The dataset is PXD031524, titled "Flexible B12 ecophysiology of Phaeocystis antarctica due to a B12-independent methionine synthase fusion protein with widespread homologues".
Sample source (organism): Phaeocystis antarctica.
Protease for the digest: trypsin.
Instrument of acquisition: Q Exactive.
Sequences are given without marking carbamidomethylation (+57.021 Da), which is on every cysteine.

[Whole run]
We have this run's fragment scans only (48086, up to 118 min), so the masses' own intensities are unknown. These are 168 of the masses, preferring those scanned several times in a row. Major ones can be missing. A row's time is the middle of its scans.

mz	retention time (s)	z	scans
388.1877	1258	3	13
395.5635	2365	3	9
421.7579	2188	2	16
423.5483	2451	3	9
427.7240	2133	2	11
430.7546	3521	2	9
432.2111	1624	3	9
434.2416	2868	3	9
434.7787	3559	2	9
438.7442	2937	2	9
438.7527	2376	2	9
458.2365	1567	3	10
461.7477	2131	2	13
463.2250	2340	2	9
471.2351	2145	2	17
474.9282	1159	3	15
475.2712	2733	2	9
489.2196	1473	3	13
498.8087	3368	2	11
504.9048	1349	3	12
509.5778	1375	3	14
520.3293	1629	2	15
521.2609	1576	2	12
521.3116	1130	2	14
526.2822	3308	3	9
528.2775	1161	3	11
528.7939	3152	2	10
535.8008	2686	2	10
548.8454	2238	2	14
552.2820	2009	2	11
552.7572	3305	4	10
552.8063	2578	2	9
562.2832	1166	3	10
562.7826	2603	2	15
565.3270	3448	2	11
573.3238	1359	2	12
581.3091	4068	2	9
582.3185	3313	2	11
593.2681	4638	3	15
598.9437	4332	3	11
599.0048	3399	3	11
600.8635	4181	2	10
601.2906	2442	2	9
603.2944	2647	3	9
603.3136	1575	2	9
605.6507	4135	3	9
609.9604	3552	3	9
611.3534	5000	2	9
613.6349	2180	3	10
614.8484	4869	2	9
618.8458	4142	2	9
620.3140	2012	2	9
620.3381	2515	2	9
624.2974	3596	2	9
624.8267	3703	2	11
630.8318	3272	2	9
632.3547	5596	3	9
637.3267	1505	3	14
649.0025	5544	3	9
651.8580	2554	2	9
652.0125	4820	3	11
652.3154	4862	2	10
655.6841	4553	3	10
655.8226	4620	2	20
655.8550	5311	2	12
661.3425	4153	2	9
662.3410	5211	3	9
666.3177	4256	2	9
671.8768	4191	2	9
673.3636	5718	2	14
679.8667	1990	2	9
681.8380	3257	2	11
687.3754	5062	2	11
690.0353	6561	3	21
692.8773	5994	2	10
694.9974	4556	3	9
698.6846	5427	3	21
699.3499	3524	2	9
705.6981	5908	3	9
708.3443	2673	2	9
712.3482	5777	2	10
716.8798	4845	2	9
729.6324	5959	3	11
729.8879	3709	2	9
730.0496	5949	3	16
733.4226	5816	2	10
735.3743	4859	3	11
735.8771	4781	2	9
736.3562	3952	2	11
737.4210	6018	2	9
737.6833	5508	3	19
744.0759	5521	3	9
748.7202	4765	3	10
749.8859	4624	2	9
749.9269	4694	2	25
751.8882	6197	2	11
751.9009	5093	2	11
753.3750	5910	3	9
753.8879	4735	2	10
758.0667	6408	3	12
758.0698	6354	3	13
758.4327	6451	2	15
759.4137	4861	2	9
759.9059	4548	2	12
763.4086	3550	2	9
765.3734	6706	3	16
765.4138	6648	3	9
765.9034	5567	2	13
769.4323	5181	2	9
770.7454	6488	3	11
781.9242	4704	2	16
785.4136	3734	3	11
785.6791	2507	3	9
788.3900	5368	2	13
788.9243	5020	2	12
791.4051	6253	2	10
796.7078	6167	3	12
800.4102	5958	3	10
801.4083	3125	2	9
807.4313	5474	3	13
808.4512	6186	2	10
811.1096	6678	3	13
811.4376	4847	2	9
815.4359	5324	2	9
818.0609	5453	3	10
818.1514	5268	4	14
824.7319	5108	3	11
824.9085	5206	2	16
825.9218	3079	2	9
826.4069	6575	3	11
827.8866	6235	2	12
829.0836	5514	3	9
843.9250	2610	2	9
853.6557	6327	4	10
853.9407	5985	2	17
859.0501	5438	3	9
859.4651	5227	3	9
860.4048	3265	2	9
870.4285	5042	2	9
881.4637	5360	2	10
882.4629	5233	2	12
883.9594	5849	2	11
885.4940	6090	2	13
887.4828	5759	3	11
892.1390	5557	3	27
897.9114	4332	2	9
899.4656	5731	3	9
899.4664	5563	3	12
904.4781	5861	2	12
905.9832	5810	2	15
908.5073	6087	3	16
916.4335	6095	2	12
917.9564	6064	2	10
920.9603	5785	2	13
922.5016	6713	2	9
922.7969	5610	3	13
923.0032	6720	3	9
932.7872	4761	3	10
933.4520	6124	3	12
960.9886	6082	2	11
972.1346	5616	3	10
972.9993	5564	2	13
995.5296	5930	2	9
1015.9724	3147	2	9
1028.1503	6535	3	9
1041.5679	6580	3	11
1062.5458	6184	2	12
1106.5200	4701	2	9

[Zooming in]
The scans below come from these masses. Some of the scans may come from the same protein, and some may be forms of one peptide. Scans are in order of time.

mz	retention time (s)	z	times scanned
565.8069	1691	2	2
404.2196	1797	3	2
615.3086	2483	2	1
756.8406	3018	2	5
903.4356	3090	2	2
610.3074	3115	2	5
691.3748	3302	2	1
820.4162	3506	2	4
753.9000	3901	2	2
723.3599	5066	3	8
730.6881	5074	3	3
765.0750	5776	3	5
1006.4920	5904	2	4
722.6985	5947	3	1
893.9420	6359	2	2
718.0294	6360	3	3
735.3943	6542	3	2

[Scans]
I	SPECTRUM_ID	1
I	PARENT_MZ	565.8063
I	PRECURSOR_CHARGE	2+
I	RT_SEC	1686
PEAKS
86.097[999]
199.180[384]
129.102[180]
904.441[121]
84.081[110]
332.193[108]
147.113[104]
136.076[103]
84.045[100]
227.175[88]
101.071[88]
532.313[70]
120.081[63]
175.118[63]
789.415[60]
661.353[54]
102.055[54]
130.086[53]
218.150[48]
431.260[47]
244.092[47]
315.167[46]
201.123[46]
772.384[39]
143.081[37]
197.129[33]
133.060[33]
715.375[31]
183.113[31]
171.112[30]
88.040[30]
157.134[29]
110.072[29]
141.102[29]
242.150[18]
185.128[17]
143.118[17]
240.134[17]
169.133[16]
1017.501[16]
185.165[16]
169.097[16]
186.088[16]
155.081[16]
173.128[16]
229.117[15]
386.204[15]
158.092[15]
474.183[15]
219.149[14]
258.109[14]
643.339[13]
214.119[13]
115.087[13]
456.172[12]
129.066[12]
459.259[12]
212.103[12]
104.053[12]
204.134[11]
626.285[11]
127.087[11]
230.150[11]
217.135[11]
Assignment: LLDQETVNAK
Probability correct: 99%
From: AAA+ ATPase domain-containing protein (PANT1444_LOCUS8051, A0A7S0HLB4)
Fragment matches:
84.05 Imm-E-18
84.08 Imm-K-17
86.10 Imm-L/I
88.04 Imm-D
101.07 Imm-Q
102.06 Imm-E
129.10 y(1)-18
130.09 y(1)-17
147.11 y(1)
158.09 internal NA-28
186.09 internal NA
199.18 a(2)
201.12 y(2)-17
214.12 internal VN
218.15 y(2)
227.18 b(2)
229.12 internal LD
244.09 internal DQ
258.11 internal QE
315.17 y(3)-17
332.19 y(3)
386.20 y(7)-18^2+
431.26 y(4)
474.18 internal DQET
532.31 y(5)
643.34 y(6)-18
661.35 y(6)
772.38 y(7)-17
789.42 y(7)
904.44 y(8)
1017.50 y(9)

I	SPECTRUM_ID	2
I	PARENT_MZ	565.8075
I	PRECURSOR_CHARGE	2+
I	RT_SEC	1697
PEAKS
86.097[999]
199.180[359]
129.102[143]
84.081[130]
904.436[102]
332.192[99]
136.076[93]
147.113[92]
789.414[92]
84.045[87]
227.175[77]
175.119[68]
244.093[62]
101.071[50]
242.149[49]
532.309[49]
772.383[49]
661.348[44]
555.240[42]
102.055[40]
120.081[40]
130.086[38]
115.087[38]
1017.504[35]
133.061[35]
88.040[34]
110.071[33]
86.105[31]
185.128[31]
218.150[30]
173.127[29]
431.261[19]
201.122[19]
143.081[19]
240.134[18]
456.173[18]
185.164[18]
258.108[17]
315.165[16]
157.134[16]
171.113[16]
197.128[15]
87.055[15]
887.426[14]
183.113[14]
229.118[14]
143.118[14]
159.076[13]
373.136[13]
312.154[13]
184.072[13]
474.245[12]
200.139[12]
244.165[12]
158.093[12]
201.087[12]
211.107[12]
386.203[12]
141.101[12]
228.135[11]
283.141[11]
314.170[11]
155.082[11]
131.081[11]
The same precursor as scan 1 and at about the same time. Shared peaks include that scan's y(1), y(2), y(3), y(4), y(5), y(6), y(7) and y(8).
Assignment: LLDQETVNAK
Probability correct: 99%
From: AAA+ ATPase domain-containing protein (PANT1444_LOCUS8051, A0A7S0HLB4)
Fragment matches:
84.05 Imm-E-18
84.08 Imm-K-17
86.10 Imm-L/I
87.06 Imm-N
88.04 Imm-D
101.07 Imm-Q
102.06 Imm-E
129.10 y(1)-18
130.09 y(1)-17
147.11 y(1)
199.18 a(2)
200.14 y(2)-18
201.12 y(2)-17
218.15 y(2)
227.18 b(2)
229.12 internal LD
244.09 internal DQ
258.11 internal QE
315.17 y(3)-17
332.19 y(3)
373.14 internal DQE
386.20 y(7)-18^2+
431.26 y(4)
532.31 y(5)
661.35 y(6)
772.38 y(7)-17
789.41 y(7)
904.44 y(8)

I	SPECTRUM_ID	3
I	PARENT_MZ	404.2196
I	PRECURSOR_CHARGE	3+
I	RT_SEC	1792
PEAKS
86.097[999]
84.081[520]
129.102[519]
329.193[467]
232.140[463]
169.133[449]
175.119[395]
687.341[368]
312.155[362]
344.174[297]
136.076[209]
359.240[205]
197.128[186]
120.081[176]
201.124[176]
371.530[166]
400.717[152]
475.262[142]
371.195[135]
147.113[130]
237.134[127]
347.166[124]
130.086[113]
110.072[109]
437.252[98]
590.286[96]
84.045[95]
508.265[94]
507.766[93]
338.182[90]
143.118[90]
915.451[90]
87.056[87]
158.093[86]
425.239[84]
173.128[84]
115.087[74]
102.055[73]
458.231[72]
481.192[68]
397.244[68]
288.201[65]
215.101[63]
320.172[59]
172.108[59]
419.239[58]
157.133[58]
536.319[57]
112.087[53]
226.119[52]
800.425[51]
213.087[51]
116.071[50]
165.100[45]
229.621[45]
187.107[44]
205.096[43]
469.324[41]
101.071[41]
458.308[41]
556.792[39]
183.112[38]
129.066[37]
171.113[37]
Assignment: VPVDLPDRSGR
Probability correct: 90%
From: AAA+ ATPase domain-containing protein (PANT1444_LOCUS8051, A0A7S0HLB4)
Fragment matches:
86.10 Imm-L/I
158.09 y(1)-17
169.13 a(2)
175.12 y(1)
197.13 b(2)
229.62 y(4)-17^2+
232.14 y(2)
344.17 y(6)^2+
371.20 y(10)^3+
371.53 y(10)^3+ 13C
400.72 y(7)^2+
458.23 y(8)^2+
475.26 y(4)
507.77 y(9)^2+
508.27 y(9)^2+ 13C
590.29 y(5)
687.34 y(6)
800.43 y(7)
915.45 y(8)

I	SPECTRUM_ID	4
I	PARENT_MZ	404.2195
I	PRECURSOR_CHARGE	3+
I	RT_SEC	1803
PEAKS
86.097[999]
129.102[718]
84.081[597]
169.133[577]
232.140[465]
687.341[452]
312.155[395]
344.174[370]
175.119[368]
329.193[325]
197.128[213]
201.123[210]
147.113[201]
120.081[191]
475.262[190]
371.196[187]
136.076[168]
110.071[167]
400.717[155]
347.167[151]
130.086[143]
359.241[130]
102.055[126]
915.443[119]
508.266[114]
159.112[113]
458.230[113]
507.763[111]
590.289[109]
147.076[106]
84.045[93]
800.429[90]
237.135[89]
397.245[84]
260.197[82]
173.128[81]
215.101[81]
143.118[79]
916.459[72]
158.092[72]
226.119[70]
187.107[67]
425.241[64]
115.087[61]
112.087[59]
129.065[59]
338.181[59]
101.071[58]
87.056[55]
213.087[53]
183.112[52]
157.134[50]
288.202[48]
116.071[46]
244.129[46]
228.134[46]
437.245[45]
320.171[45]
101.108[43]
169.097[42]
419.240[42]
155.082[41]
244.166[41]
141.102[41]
Same precursor as scan 3 and at about the same time. Recurring here: that scan's y(6), y(6)^2+, y(7), y(7)^2+, y(8), y(8)^2+, y(9)^2+ and y(10)^3+.
Assignment: VPVDLPDRSGR
Probability correct: 90%
From: AAA+ ATPase domain-containing protein (PANT1444_LOCUS8051, A0A7S0HLB4)
Fragment matches:
86.10 Imm-L/I
112.09 Imm-R-17
158.09 y(1)-17
169.13 a(2)
175.12 y(1)
197.13 b(2)
232.14 y(2)
344.17 y(6)^2+
371.20 y(10)^3+
400.72 y(7)^2+
458.23 y(8)^2+
475.26 y(4)
507.76 y(9)^2+
508.27 y(9)^2+ 13C
590.29 y(5)
687.34 y(6)
800.43 y(7)
915.44 y(8)

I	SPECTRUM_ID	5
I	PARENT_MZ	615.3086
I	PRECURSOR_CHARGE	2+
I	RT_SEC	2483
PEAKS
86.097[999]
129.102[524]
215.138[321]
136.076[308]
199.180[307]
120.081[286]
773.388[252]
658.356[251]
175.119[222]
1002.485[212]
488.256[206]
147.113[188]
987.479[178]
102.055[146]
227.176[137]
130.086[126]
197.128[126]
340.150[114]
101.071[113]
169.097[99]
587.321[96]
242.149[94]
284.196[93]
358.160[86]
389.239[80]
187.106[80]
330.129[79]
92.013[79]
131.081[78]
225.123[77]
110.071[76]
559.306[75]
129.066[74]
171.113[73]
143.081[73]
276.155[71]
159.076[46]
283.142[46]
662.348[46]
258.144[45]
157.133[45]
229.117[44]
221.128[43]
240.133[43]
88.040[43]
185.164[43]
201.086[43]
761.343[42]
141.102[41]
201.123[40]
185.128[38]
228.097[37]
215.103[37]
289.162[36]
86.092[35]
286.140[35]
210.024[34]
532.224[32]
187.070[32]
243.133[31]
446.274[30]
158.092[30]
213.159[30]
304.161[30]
Assignment: EIDVDAVAQGGR
Probability correct: 99%
From: a variant or close relative of carbamoyl-phosphate synthase (ammonia) (PANT1444_LOCUS1859, A0A7S0E0L7)
Fragment matches:
86.10 Imm-L/I
88.04 Imm-D
101.07 Imm-Q
102.06 a(1)
158.09 y(1)-17
159.08 internal DA-28
171.11 internal AV
175.12 y(1)
187.07 internal DA
187.11 internal DV-28
201.12 internal ID-28
215.10 internal DV
215.14 a(2)
225.12 b(2)-18
229.12 internal ID
242.15 internal AVA
243.13 b(2)
286.14 internal VDA
289.16 y(3)
330.13 internal DVD
340.15 b(3)-18
358.16 b(3)
488.26 y(5)
587.32 y(6)
658.36 y(7)
773.39 y(8)
987.48 y(10)

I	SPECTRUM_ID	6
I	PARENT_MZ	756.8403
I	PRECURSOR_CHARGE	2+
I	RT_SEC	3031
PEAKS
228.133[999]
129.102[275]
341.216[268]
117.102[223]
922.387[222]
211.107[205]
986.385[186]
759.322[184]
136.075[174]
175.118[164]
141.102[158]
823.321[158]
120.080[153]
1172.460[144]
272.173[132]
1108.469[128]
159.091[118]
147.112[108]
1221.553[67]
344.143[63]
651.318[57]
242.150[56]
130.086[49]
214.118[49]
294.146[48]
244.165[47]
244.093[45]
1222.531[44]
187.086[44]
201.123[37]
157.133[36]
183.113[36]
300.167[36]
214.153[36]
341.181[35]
Assignment: VQLWYGDNDQM(+15.99)K
Probability correct: 99%
From: Membrane insertase YidC/Oxa/ALB C-terminal domain-containing protein (PANT1444_LOCUS7229, A0A7S0HJY6)
Fragment matches:
129.10 y(1)-18
130.09 y(1)-17
136.08 Imm-Y
147.11 y(1)
159.09 Imm-W
211.11 b(2)-17
214.15 internal QL-28
228.13 b(2)
242.15 internal QL
244.09 internal DQ
272.17 internal LW-28
294.15 y(2)
300.17 internal LW
341.22 b(3)
759.32 y(7)-64
823.32 y(7)
922.39 y(8)-64
986.39 y(8)
1108.47 y(9)-64
1172.46 y(9)
1221.55 y(10)-64

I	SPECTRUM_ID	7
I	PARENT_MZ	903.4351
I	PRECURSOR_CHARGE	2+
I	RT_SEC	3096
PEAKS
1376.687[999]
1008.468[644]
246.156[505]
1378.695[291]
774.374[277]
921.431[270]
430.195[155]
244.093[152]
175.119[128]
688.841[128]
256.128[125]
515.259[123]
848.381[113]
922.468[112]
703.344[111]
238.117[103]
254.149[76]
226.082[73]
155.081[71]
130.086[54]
Assignment: VSNEPGTLSFATSGPDAR
Probability correct: 90%
From: Peptidyl-prolyl cis-trans isomerase (PANT1444_LOCUS13566, A0A7S0EV15)
Fragment matches:
155.08 internal PG
175.12 y(1)
226.08 internal NE-18
238.12 internal PGT-18
244.09 internal NE
246.16 y(2)
256.13 internal PGT
430.20 b(4)
515.26 y(5)
688.84 y(14)^2+
703.34 y(7)
774.37 y(8)
921.43 y(9)
1008.47 y(10)
1376.69 y(14)

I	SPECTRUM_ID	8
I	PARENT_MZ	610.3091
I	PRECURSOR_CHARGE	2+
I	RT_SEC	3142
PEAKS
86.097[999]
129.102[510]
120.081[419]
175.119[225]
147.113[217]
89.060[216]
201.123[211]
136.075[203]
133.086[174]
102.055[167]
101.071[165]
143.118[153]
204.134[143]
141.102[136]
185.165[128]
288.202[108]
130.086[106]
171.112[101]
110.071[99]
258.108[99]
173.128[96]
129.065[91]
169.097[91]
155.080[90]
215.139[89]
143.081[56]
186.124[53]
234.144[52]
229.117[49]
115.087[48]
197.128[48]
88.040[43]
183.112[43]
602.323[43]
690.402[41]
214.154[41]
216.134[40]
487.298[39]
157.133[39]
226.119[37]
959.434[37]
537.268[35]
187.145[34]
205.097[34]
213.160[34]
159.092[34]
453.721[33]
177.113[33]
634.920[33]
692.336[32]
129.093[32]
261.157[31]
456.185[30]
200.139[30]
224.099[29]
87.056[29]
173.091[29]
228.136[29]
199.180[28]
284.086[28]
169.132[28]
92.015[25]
Assignment: unidentified

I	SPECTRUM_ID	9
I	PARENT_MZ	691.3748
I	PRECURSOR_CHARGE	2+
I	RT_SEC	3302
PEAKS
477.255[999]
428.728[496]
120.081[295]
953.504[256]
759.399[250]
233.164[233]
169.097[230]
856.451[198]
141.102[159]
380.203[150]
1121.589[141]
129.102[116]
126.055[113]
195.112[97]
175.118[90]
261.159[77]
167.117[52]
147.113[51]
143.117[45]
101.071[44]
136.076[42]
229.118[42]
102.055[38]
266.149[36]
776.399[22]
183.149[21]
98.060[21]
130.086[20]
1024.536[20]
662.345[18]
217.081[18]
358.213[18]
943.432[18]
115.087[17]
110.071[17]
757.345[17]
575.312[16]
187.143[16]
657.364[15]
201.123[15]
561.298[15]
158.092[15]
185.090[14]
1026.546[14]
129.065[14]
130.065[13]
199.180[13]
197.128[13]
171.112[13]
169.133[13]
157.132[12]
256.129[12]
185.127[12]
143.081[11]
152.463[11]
Assignment: FIPAPPPSALSER
Probability correct: 99%
From: Uncharacterized protein (PANT1444_LOCUS8737, A0A7S0HG43)
Fragment matches:
102.06 Imm-E
120.08 Imm-F
141.10 internal PA-28
157.13 internal AL-28
158.09 y(1)-17
167.12 internal PP-28
169.10 internal PA
175.12 y(1)
185.09 internal PS
185.13 internal AL
195.11 internal PP
201.12 internal LS
217.08 internal SE
233.16 a(2)
256.13 internal PSA
261.16 b(2)
266.15 internal PAP
358.21 b(3)
380.20 y(7)^2+
428.73 y(8)^2+
477.26 y(9)^2+
561.30 y(11)^2+
575.31 y(5)
662.35 y(6)
759.40 y(7)
856.45 y(8)
953.50 y(9)
1024.54 y(10)
1121.59 y(11)

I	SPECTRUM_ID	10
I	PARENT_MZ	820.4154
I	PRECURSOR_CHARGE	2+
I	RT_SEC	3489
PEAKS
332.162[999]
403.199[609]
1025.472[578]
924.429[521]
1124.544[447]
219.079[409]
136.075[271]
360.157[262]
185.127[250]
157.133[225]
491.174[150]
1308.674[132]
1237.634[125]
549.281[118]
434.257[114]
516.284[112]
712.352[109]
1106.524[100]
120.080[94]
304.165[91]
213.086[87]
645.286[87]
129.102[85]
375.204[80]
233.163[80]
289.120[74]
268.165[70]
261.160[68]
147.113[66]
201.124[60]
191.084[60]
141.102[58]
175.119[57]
Assignment: AIM(+15.99)ALVTPDYDTVSK
Probability correct: 99%
From: AAA+ ATPase domain-containing protein (PANT1444_LOCUS8051, A0A7S0HLB4)
Fragment matches:
129.10 y(1)-18
136.08 Imm-Y
147.11 y(1)
157.13 a(2)
185.13 b(2)
191.08 internal M(+15.99)A-28
201.12 internal VT
213.09 internal PD
219.08 internal M(+15.99)A
268.17 b(3)-64
304.17 a(3)
332.16 b(3)
375.20 a(4)
403.20 b(4)
434.26 y(4)
491.17 internal PDYD
516.28 b(5)
549.28 y(5)
712.35 y(6)
924.43 y(8)
1025.47 y(9)
1106.52 y(10)-18
1124.54 y(10)
1237.63 y(11)
1308.67 y(12)

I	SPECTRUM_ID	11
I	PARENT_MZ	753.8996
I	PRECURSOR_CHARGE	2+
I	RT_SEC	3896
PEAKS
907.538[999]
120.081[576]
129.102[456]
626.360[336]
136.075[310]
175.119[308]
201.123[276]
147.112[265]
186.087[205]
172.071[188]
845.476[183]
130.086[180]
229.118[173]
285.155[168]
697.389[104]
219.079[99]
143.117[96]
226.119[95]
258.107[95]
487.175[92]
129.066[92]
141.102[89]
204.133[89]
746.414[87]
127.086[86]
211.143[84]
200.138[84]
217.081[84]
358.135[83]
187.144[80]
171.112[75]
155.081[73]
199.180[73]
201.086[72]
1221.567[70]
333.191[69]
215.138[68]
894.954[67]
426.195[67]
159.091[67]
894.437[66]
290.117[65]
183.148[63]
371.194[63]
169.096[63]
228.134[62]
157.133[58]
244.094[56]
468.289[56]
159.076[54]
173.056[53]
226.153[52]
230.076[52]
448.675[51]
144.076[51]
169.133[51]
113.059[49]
Assignment: DGGQELPIAPPGLSR
Probability correct: 99%
From: Uncharacterized protein (PANT1444_LOCUS16338, A0A7S0F2C4)
Fragment matches:
173.06 b(2)
175.12 y(1)
230.08 b(3)
358.14 b(4)
371.19 internal QEL
487.18 b(5)
626.36 y(6)
697.39 y(7)
907.54 y(9)

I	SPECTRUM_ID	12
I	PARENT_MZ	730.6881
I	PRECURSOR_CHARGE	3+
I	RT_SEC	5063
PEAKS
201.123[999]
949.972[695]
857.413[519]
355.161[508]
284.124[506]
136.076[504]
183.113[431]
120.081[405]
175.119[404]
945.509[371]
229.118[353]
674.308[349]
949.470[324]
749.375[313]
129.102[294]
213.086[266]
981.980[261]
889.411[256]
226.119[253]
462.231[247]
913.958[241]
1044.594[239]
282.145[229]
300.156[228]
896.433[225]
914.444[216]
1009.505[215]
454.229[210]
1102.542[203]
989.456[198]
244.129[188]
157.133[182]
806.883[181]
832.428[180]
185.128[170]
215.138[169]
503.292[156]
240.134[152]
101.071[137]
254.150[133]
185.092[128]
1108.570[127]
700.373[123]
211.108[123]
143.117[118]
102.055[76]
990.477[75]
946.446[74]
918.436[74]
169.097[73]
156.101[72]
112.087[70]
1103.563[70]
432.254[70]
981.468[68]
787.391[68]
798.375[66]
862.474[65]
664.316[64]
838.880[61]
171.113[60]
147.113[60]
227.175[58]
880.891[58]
Assignment: EVALTDAVNSLYQNM(+15.99)AGLSR with a sodium ion in place of a proton (+21.982 Da) (unlocalised)
Probability correct: 40%
From: Large ribosomal subunit protein eL20 domain-containing protein (PANT1444_LOCUS13721, A0A7S0HMV8), if the peptide is right
Fragment matches:
101.07 Imm-Q
102.06 a(1)
112.09 Imm-R-17
136.08 Imm-Y
175.12 y(1)
201.12 a(2)
211.11 b(2)-18
229.12 b(2)
282.15 b(3)-18
300.16 b(3)
432.25 y(4)
503.29 y(5)
700.37 y(7)-64
806.88 y(15)-64^2+
838.88 y(15)^2+
857.41 y(16)-64^2+
880.89 y(16)-17^2+
889.41 y(16)^2+
949.47 y(18)-64^2+
949.97 y(18)-64^2+ 13C
981.47 y(18)^2+

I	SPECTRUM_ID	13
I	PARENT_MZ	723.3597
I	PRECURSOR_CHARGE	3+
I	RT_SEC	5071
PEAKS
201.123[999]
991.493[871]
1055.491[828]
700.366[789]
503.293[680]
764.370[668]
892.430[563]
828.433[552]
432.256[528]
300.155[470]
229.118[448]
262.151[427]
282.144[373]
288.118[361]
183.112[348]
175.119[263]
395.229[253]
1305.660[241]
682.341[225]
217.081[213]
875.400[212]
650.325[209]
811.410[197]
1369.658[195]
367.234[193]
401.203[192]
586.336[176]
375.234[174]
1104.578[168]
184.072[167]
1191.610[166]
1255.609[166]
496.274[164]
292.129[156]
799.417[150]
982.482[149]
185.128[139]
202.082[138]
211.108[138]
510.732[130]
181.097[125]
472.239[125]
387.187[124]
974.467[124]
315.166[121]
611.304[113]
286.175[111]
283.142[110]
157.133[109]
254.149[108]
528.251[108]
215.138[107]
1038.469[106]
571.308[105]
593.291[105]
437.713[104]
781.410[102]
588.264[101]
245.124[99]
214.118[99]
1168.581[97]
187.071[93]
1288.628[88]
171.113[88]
Assignment: EVALTDAVNSLYQNM(+15.99)AGLSR
Probability correct: 99%
From: Large ribosomal subunit protein eL20 domain-containing protein (PANT1444_LOCUS13721, A0A7S0HMV8)
Fragment matches:
157.13 internal AL-28
171.11 internal VA
175.12 y(1)
184.07 internal NS-18
185.13 internal AL
187.07 internal DA
201.12 a(2)
202.08 internal NS
211.11 b(2)-18
214.12 internal VN
215.14 internal LT
217.08 internal TD
229.12 b(2)
245.12 y(2)-17
262.15 y(2)
282.14 b(3)-18
286.18 internal ALT
288.12 internal TDA
292.13 internal YQ
300.16 b(3)
315.17 internal NSL
375.23 y(3)
387.19 internal TDAV
395.23 b(4)-18
401.20 internal ALTD
432.26 y(4)
437.71 y(8)-18^2+
496.27 b(5)-18
503.29 y(5)
528.25 y(9)^2+
611.30 b(6)-18
650.33 y(6)
682.34 b(7)-18
764.37 y(7)
781.41 b(8)-18
799.42 b(8)
828.43 y(8)-64
875.40 y(8)-17
892.43 y(8)
982.48 b(10)-18
991.49 y(9)-64
1038.47 y(9)-17
1055.49 y(9)
1104.58 y(10)-64
1168.58 y(10)
1191.61 y(11)-64
1255.61 y(11)
1305.66 y(12)-64
1369.66 y(12)

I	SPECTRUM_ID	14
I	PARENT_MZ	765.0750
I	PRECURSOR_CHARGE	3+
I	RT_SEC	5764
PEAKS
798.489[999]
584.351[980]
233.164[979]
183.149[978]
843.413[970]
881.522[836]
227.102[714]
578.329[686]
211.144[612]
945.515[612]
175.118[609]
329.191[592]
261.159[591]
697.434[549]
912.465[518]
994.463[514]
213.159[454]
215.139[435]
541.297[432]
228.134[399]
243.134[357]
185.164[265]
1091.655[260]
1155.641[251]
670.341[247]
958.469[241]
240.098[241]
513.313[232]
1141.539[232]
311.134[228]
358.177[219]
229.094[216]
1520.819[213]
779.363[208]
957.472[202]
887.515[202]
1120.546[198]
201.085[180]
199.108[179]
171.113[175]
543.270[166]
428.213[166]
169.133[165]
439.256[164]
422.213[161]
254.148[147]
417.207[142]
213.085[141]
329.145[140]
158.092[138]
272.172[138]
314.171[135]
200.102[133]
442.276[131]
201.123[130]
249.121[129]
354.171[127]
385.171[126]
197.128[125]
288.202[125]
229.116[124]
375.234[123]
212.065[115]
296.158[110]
Assignment: LVEQAELEPEPIM(+15.99)TLAALGPR
Probability correct: 99%
From: Membrane insertase YidC/Oxa/ALB C-terminal domain-containing protein (PANT1444_LOCUS7229, A0A7S0HJY6)
Fragment matches:
158.09 y(1)-17
175.12 y(1)
185.16 a(2)
213.16 b(2)
272.17 y(2)
296.16 internal AEL-18
311.13 internal EQA-18
314.17 internal AEL
329.15 internal EQA
329.19 y(3)
358.18 internal PIM(+15.99)
428.21 internal VEQA
442.28 y(4)
513.31 y(5)
541.30 b(5)
578.33 y(11)^2+
584.35 y(6)
670.34 b(6)
697.43 y(7)
798.49 y(8)
881.52 y(9)-64
912.47 b(8)
945.52 y(9)
1091.66 y(11)-64
1120.55 b(10)-18
1155.64 y(11)

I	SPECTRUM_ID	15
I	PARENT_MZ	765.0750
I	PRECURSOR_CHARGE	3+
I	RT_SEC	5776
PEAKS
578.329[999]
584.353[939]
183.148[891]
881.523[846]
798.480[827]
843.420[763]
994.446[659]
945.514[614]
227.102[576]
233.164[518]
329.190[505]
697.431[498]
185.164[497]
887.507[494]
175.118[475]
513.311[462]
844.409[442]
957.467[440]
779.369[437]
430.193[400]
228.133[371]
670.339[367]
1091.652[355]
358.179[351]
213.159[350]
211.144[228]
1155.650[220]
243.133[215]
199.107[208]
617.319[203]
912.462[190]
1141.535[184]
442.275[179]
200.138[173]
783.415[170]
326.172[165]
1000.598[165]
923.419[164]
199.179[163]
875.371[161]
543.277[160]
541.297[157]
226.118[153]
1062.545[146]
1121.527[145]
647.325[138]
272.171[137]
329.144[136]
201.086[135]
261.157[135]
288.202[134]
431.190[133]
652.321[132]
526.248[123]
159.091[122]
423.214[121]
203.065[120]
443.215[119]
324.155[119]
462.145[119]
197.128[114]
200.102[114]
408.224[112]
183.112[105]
Same precursor as scan 14 and at about the same time. Recurring here: scan 14's y(4), y(5), y(6), y(7), y(8), y(9), y(11) and y(11)^2+.
Assignment: LVEQAELEPEPIM(+15.99)TLAALGPR
Probability correct: 99%
From: Membrane insertase YidC/Oxa/ALB C-terminal domain-containing protein (PANT1444_LOCUS7229, A0A7S0HJY6)
Fragment matches:
175.12 y(1)
185.16 a(2)
213.16 b(2)
272.17 y(2)
324.16 internal PEP
329.14 internal EQA
329.19 y(3)
358.18 internal PIM(+15.99)
442.28 y(4)
443.22 internal AELE
513.31 y(5)
541.30 b(5)
578.33 y(11)^2+
584.35 y(6)
652.32 b(6)-18
670.34 b(6)
697.43 y(7)
783.42 b(7)
798.48 y(8)
912.46 b(8)
945.51 y(9)
1091.65 y(11)-64
1121.53 b(10)-17
1155.65 y(11)

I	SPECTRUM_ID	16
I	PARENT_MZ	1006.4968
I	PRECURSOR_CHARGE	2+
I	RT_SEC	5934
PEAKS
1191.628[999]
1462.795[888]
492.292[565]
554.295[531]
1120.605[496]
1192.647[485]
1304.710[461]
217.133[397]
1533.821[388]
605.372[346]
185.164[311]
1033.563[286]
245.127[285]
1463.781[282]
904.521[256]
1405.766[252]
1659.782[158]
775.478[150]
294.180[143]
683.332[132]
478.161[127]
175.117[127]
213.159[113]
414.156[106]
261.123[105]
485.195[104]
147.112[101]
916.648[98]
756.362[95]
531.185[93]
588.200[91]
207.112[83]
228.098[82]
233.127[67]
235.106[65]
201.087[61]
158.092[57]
Assignment: no peptide assigned
Part of the spectrum fits: SGM(+15.99)GEAGTLASEEAVIGFLR (2+, m/z 1005.99): y(1) 175.12, b(5) 478.16, y(4) 492.29, y(7) 775.48, y(8) 904.52, y(9) 1033.56, y(10) 1120.61, y(13) 1405.77, y(14) 1462.80, y(15) 1533.82

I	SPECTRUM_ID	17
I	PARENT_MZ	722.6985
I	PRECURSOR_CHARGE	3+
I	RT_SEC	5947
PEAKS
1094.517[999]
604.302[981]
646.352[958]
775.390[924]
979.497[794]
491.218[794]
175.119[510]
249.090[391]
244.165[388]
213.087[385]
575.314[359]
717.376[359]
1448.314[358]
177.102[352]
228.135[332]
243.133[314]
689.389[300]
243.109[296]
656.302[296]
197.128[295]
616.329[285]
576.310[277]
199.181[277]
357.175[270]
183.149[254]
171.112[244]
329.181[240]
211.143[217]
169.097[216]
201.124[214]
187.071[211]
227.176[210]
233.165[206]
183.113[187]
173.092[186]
Assignment: TM(+15.99)LELLNQLDGFEASNNIK
Probability correct: 99%
From: AAA ATPase AAA+ lid domain-containing protein (PANT1444_LOCUS8049, A0A7S0HIR7)
Fragment matches:
199.18 internal LL-28
227.18 internal LL
228.14 internal LN
243.11 internal NQ
243.13 internal LE
249.09 b(2)
357.18 internal QLD
491.22 b(4)
575.31 y(5)
576.31 a(5)
604.30 b(5)
646.35 y(6)
689.39 a(6)
717.38 b(6)
775.39 y(7)
979.50 y(9)
1094.52 y(10)

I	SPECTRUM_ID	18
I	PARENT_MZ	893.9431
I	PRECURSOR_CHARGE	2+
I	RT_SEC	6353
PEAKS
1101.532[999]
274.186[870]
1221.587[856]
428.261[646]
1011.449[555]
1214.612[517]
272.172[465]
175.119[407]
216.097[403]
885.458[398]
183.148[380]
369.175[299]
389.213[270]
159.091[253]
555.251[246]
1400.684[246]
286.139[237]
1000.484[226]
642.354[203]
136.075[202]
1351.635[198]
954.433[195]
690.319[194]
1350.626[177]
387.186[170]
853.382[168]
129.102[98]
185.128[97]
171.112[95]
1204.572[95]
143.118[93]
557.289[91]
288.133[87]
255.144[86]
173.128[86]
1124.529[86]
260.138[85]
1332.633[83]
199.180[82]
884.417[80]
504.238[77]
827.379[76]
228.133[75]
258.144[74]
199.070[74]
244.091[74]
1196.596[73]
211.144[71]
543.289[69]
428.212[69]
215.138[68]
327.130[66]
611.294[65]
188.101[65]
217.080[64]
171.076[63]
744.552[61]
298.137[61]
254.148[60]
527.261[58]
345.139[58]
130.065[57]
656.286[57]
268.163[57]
Assignment: DGLTWLTDGWVDGVPR
Probability correct: 99%
From: Membrane insertase YidC/Oxa/ALB C-terminal domain-containing protein (PANT1444_LOCUS7229, A0A7S0HJY6)
Fragment matches:
143.12 internal GL-28
159.09 Imm-W
171.11 internal GL
175.12 y(1)
199.07 internal TD-18
215.14 internal LT
217.08 internal TD
254.15 internal GVP
255.14 y(2)-17
258.14 a(3)
260.14 internal TW-28
272.17 y(2)
286.14 b(3)
288.13 internal TW
369.18 b(4)-18
387.19 b(4)
428.26 y(4)
543.29 y(5)
555.25 b(5)-18
642.35 y(6)
884.42 b(8)-18
885.46 y(8)
1000.48 y(9)
1101.53 y(10)
1196.60 y(11)-18
1214.61 y(11)
1400.68 y(12)
Another precursor seems to contribute: NTELDTGLGLDSIEPLGTYWDDVR (3+, m/z 893.76): b(2) 216.10, y(2) 274.19, b(3) 345.14, y(3) 389.21, y(4) 504.24, y(5) 690.32, y(6) 853.38, y(7) 954.43, y(8) 1011.45, y(9) 1124.53, y(10) 1221.59, y(11) 1350.63

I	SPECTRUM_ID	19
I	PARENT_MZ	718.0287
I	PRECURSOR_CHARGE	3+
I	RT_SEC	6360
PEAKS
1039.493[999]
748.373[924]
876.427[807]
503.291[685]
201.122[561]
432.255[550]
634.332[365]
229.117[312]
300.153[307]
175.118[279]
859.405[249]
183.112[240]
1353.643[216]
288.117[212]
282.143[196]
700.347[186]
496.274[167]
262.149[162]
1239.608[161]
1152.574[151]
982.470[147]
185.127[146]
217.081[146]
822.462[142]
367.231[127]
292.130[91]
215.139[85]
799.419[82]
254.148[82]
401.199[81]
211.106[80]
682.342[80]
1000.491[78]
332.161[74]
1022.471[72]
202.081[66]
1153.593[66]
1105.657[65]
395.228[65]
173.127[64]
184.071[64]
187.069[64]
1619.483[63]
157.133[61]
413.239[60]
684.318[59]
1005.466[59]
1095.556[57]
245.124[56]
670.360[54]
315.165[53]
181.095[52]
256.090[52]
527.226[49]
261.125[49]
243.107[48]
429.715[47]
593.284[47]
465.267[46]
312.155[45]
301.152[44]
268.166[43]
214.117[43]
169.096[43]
Against scan 13, this peptide measures about 15.99 Da lighter. Recurring here: scan 13's b(2), b(3), b(8), y(1), y(2), y(4) and y(5). Shifted by that mass: scan 13's y(6) to 634.33, y(7) to 748.37, y(8) to 876.43, y(9) to 1039.49, y(10) to 1152.57.
Assignment: EVALTDAVNSLYQNMAGLSR
Probability correct: 99%
From: Large ribosomal subunit protein eL20 domain-containing protein (PANT1444_LOCUS13721, A0A7S0HMV8)
Fragment matches:
157.13 internal AL-28
175.12 y(1)
184.07 internal NS-18
185.13 internal AL
187.07 internal DA
201.12 a(2)
202.08 internal NS
211.11 b(2)-18
214.12 internal VN
215.14 internal LT
217.08 internal TD
229.12 b(2)
243.11 internal QN
245.12 y(2)-17
262.15 y(2)
282.14 b(3)-18
288.12 internal TDA
300.15 b(3)
315.17 internal NSL
395.23 b(4)-18
401.20 internal ALTD
413.24 b(4)
429.72 y(8)-18^2+
432.26 y(4)
496.27 b(5)-18
503.29 y(5)
634.33 y(6)
682.34 b(7)-18
700.35 b(7)
748.37 y(7)
799.42 b(8)
859.41 y(8)-17
876.43 y(8)
982.47 b(10)-18
1000.49 b(10)
1022.47 y(9)-17
1039.49 y(9)
1095.56 b(11)-18
1152.57 y(10)
1239.61 y(11)
1353.64 y(12)

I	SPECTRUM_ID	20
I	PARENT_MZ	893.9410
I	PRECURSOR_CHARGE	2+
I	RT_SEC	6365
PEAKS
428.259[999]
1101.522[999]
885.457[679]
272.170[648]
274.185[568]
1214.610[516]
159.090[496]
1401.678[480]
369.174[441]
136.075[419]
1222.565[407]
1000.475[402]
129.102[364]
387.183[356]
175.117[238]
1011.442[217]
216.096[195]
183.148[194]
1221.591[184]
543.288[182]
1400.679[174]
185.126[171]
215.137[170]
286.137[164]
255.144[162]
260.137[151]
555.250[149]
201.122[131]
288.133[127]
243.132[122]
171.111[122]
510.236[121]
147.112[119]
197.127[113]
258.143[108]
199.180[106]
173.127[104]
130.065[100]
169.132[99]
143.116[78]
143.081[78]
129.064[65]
The same precursor as scan 18 and at about the same time. Shared peaks include that scan's y(2), y(4), y(5), y(8), y(9), y(10), y(11) and y(12).
Assignment: DGLTWLTDGWVDGVPR
Probability correct: 99%
From: Membrane insertase YidC/Oxa/ALB C-terminal domain-containing protein (PANT1444_LOCUS7229, A0A7S0HJY6)
Fragment matches:
143.12 internal GL-28
159.09 Imm-W
169.13 internal VP-28
171.11 internal GL
175.12 y(1)
197.13 internal VP
215.14 internal LT
255.14 y(2)-17
258.14 a(3)
260.14 internal TW-28
272.17 y(2)
286.14 b(3)
288.13 internal TW
369.17 b(4)-18
387.18 b(4)
428.26 y(4)
543.29 y(5)
555.25 b(5)-18
885.46 y(8)
1000.48 y(9)
1101.52 y(10)
1214.61 y(11)
1400.68 y(12)

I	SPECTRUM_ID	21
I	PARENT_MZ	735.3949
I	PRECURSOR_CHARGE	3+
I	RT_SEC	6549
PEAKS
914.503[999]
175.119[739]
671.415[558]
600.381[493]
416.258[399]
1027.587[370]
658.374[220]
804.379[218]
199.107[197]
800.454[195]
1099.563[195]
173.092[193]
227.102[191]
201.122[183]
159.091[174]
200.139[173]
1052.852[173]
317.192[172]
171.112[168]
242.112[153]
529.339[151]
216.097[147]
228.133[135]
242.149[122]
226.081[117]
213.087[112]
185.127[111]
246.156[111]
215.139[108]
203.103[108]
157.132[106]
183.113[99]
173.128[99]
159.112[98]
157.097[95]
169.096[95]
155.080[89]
Assignment: TTGFSGASLQNLLNEAAIVAAR
Probability correct: 99%
From: AAA+ ATPase domain-containing protein (PANT1444_LOCUS8051, A0A7S0HLB4)
Fragment matches:
157.13 internal AI-28
171.11 internal VA
173.13 internal SL-28
175.12 y(1)
183.11 internal SL-18
185.13 internal AI
200.14 internal NL-28
201.12 internal SL
203.10 b(2)
216.10 internal SGA
228.13 internal NL
242.11 b(3)-18
242.15 internal LQ
246.16 y(2)
317.19 y(3)
416.26 y(4)
529.34 y(5)
600.38 y(6)
671.42 y(7)
800.45 y(8)
804.38 b(9)-18
914.50 y(9)
1027.59 y(10)

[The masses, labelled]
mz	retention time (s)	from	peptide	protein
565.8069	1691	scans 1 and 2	LLDQETVNAK	AAA+ ATPase domain-containing protein (A0A7S0HLB4)
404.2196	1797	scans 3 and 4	VPVDLPDRSGR	AAA+ ATPase domain-containing protein (A0A7S0HLB4)
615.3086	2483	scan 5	EIDVDAVAQGGR	a variant or close relative of carbamoyl-phosphate synthase (ammonia) (A0A7S0E0L7)
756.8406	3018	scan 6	VQLWYGDNDQM(+15.99)K	Membrane insertase YidC/Oxa/ALB C-terminal domain-containing protein (A0A7S0HJY6)
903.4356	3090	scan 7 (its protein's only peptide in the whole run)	VSNEPGTLSFATSGPDAR	Peptidyl-prolyl cis-trans isomerase (A0A7S0EV15) (rests on one peptide)
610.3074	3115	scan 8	unlabelled	-
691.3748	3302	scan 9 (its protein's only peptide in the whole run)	FIPAPPPSALSER	Uncharacterized protein (A0A7S0HG43) (rests on one peptide)
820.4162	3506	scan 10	AIM(+15.99)ALVTPDYDTVSK	AAA+ ATPase domain-containing protein (A0A7S0HLB4)
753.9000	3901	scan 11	DGGQELPIAPPGLSR	Uncharacterized protein (A0A7S0F2C4)
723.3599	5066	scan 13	EVALTDAVNSLYQNM(+15.99)AGLSR	Large ribosomal subunit protein eL20 domain-containing protein (A0A7S0HMV8)
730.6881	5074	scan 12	EVALTDAVNSLYQNM(+15.99)AGLSR and a sodium ion in place of a proton (+21.982 Da), position not fixed by the fragments (only a guess)	Large ribosomal subunit protein eL20 domain-containing protein (A0A7S0HMV8), if the peptide is right
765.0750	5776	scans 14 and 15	LVEQAELEPEPIM(+15.99)TLAALGPR	Membrane insertase YidC/Oxa/ALB C-terminal domain-containing protein (A0A7S0HJY6)
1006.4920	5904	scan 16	unlabelled	-
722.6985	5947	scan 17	TM(+15.99)LELLNQLDGFEASNNIK	AAA ATPase AAA+ lid domain-containing protein (A0A7S0HIR7)
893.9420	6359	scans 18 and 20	DGLTWLTDGWVDGVPR	Membrane insertase YidC/Oxa/ALB C-terminal domain-containing protein (A0A7S0HJY6)
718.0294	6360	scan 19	EVALTDAVNSLYQNMAGLSR	Large ribosomal subunit protein eL20 domain-containing protein (A0A7S0HMV8)
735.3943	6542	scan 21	TTGFSGASLQNLLNEAAIVAAR	AAA+ ATPase domain-containing protein (A0A7S0HLB4)

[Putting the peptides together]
- Scans 1, 2, 3, 4, 10 and 21: 4 peptides of AAA+ ATPase domain-containing protein (PANT1444_LOCUS8051, A0A7S0HLB4). These scans cover residues 28-38, 64-85, 130-144 and 292-301 of its 338 residues.
- Scans 6, 14, 15, 18 and 20: 3 peptides of Membrane insertase YidC/Oxa/ALB C-terminal domain-containing protein (PANT1444_LOCUS7229, A0A7S0HJY6). These scans cover residues 172-183, 247-262 and 348-368 of its 415 residues.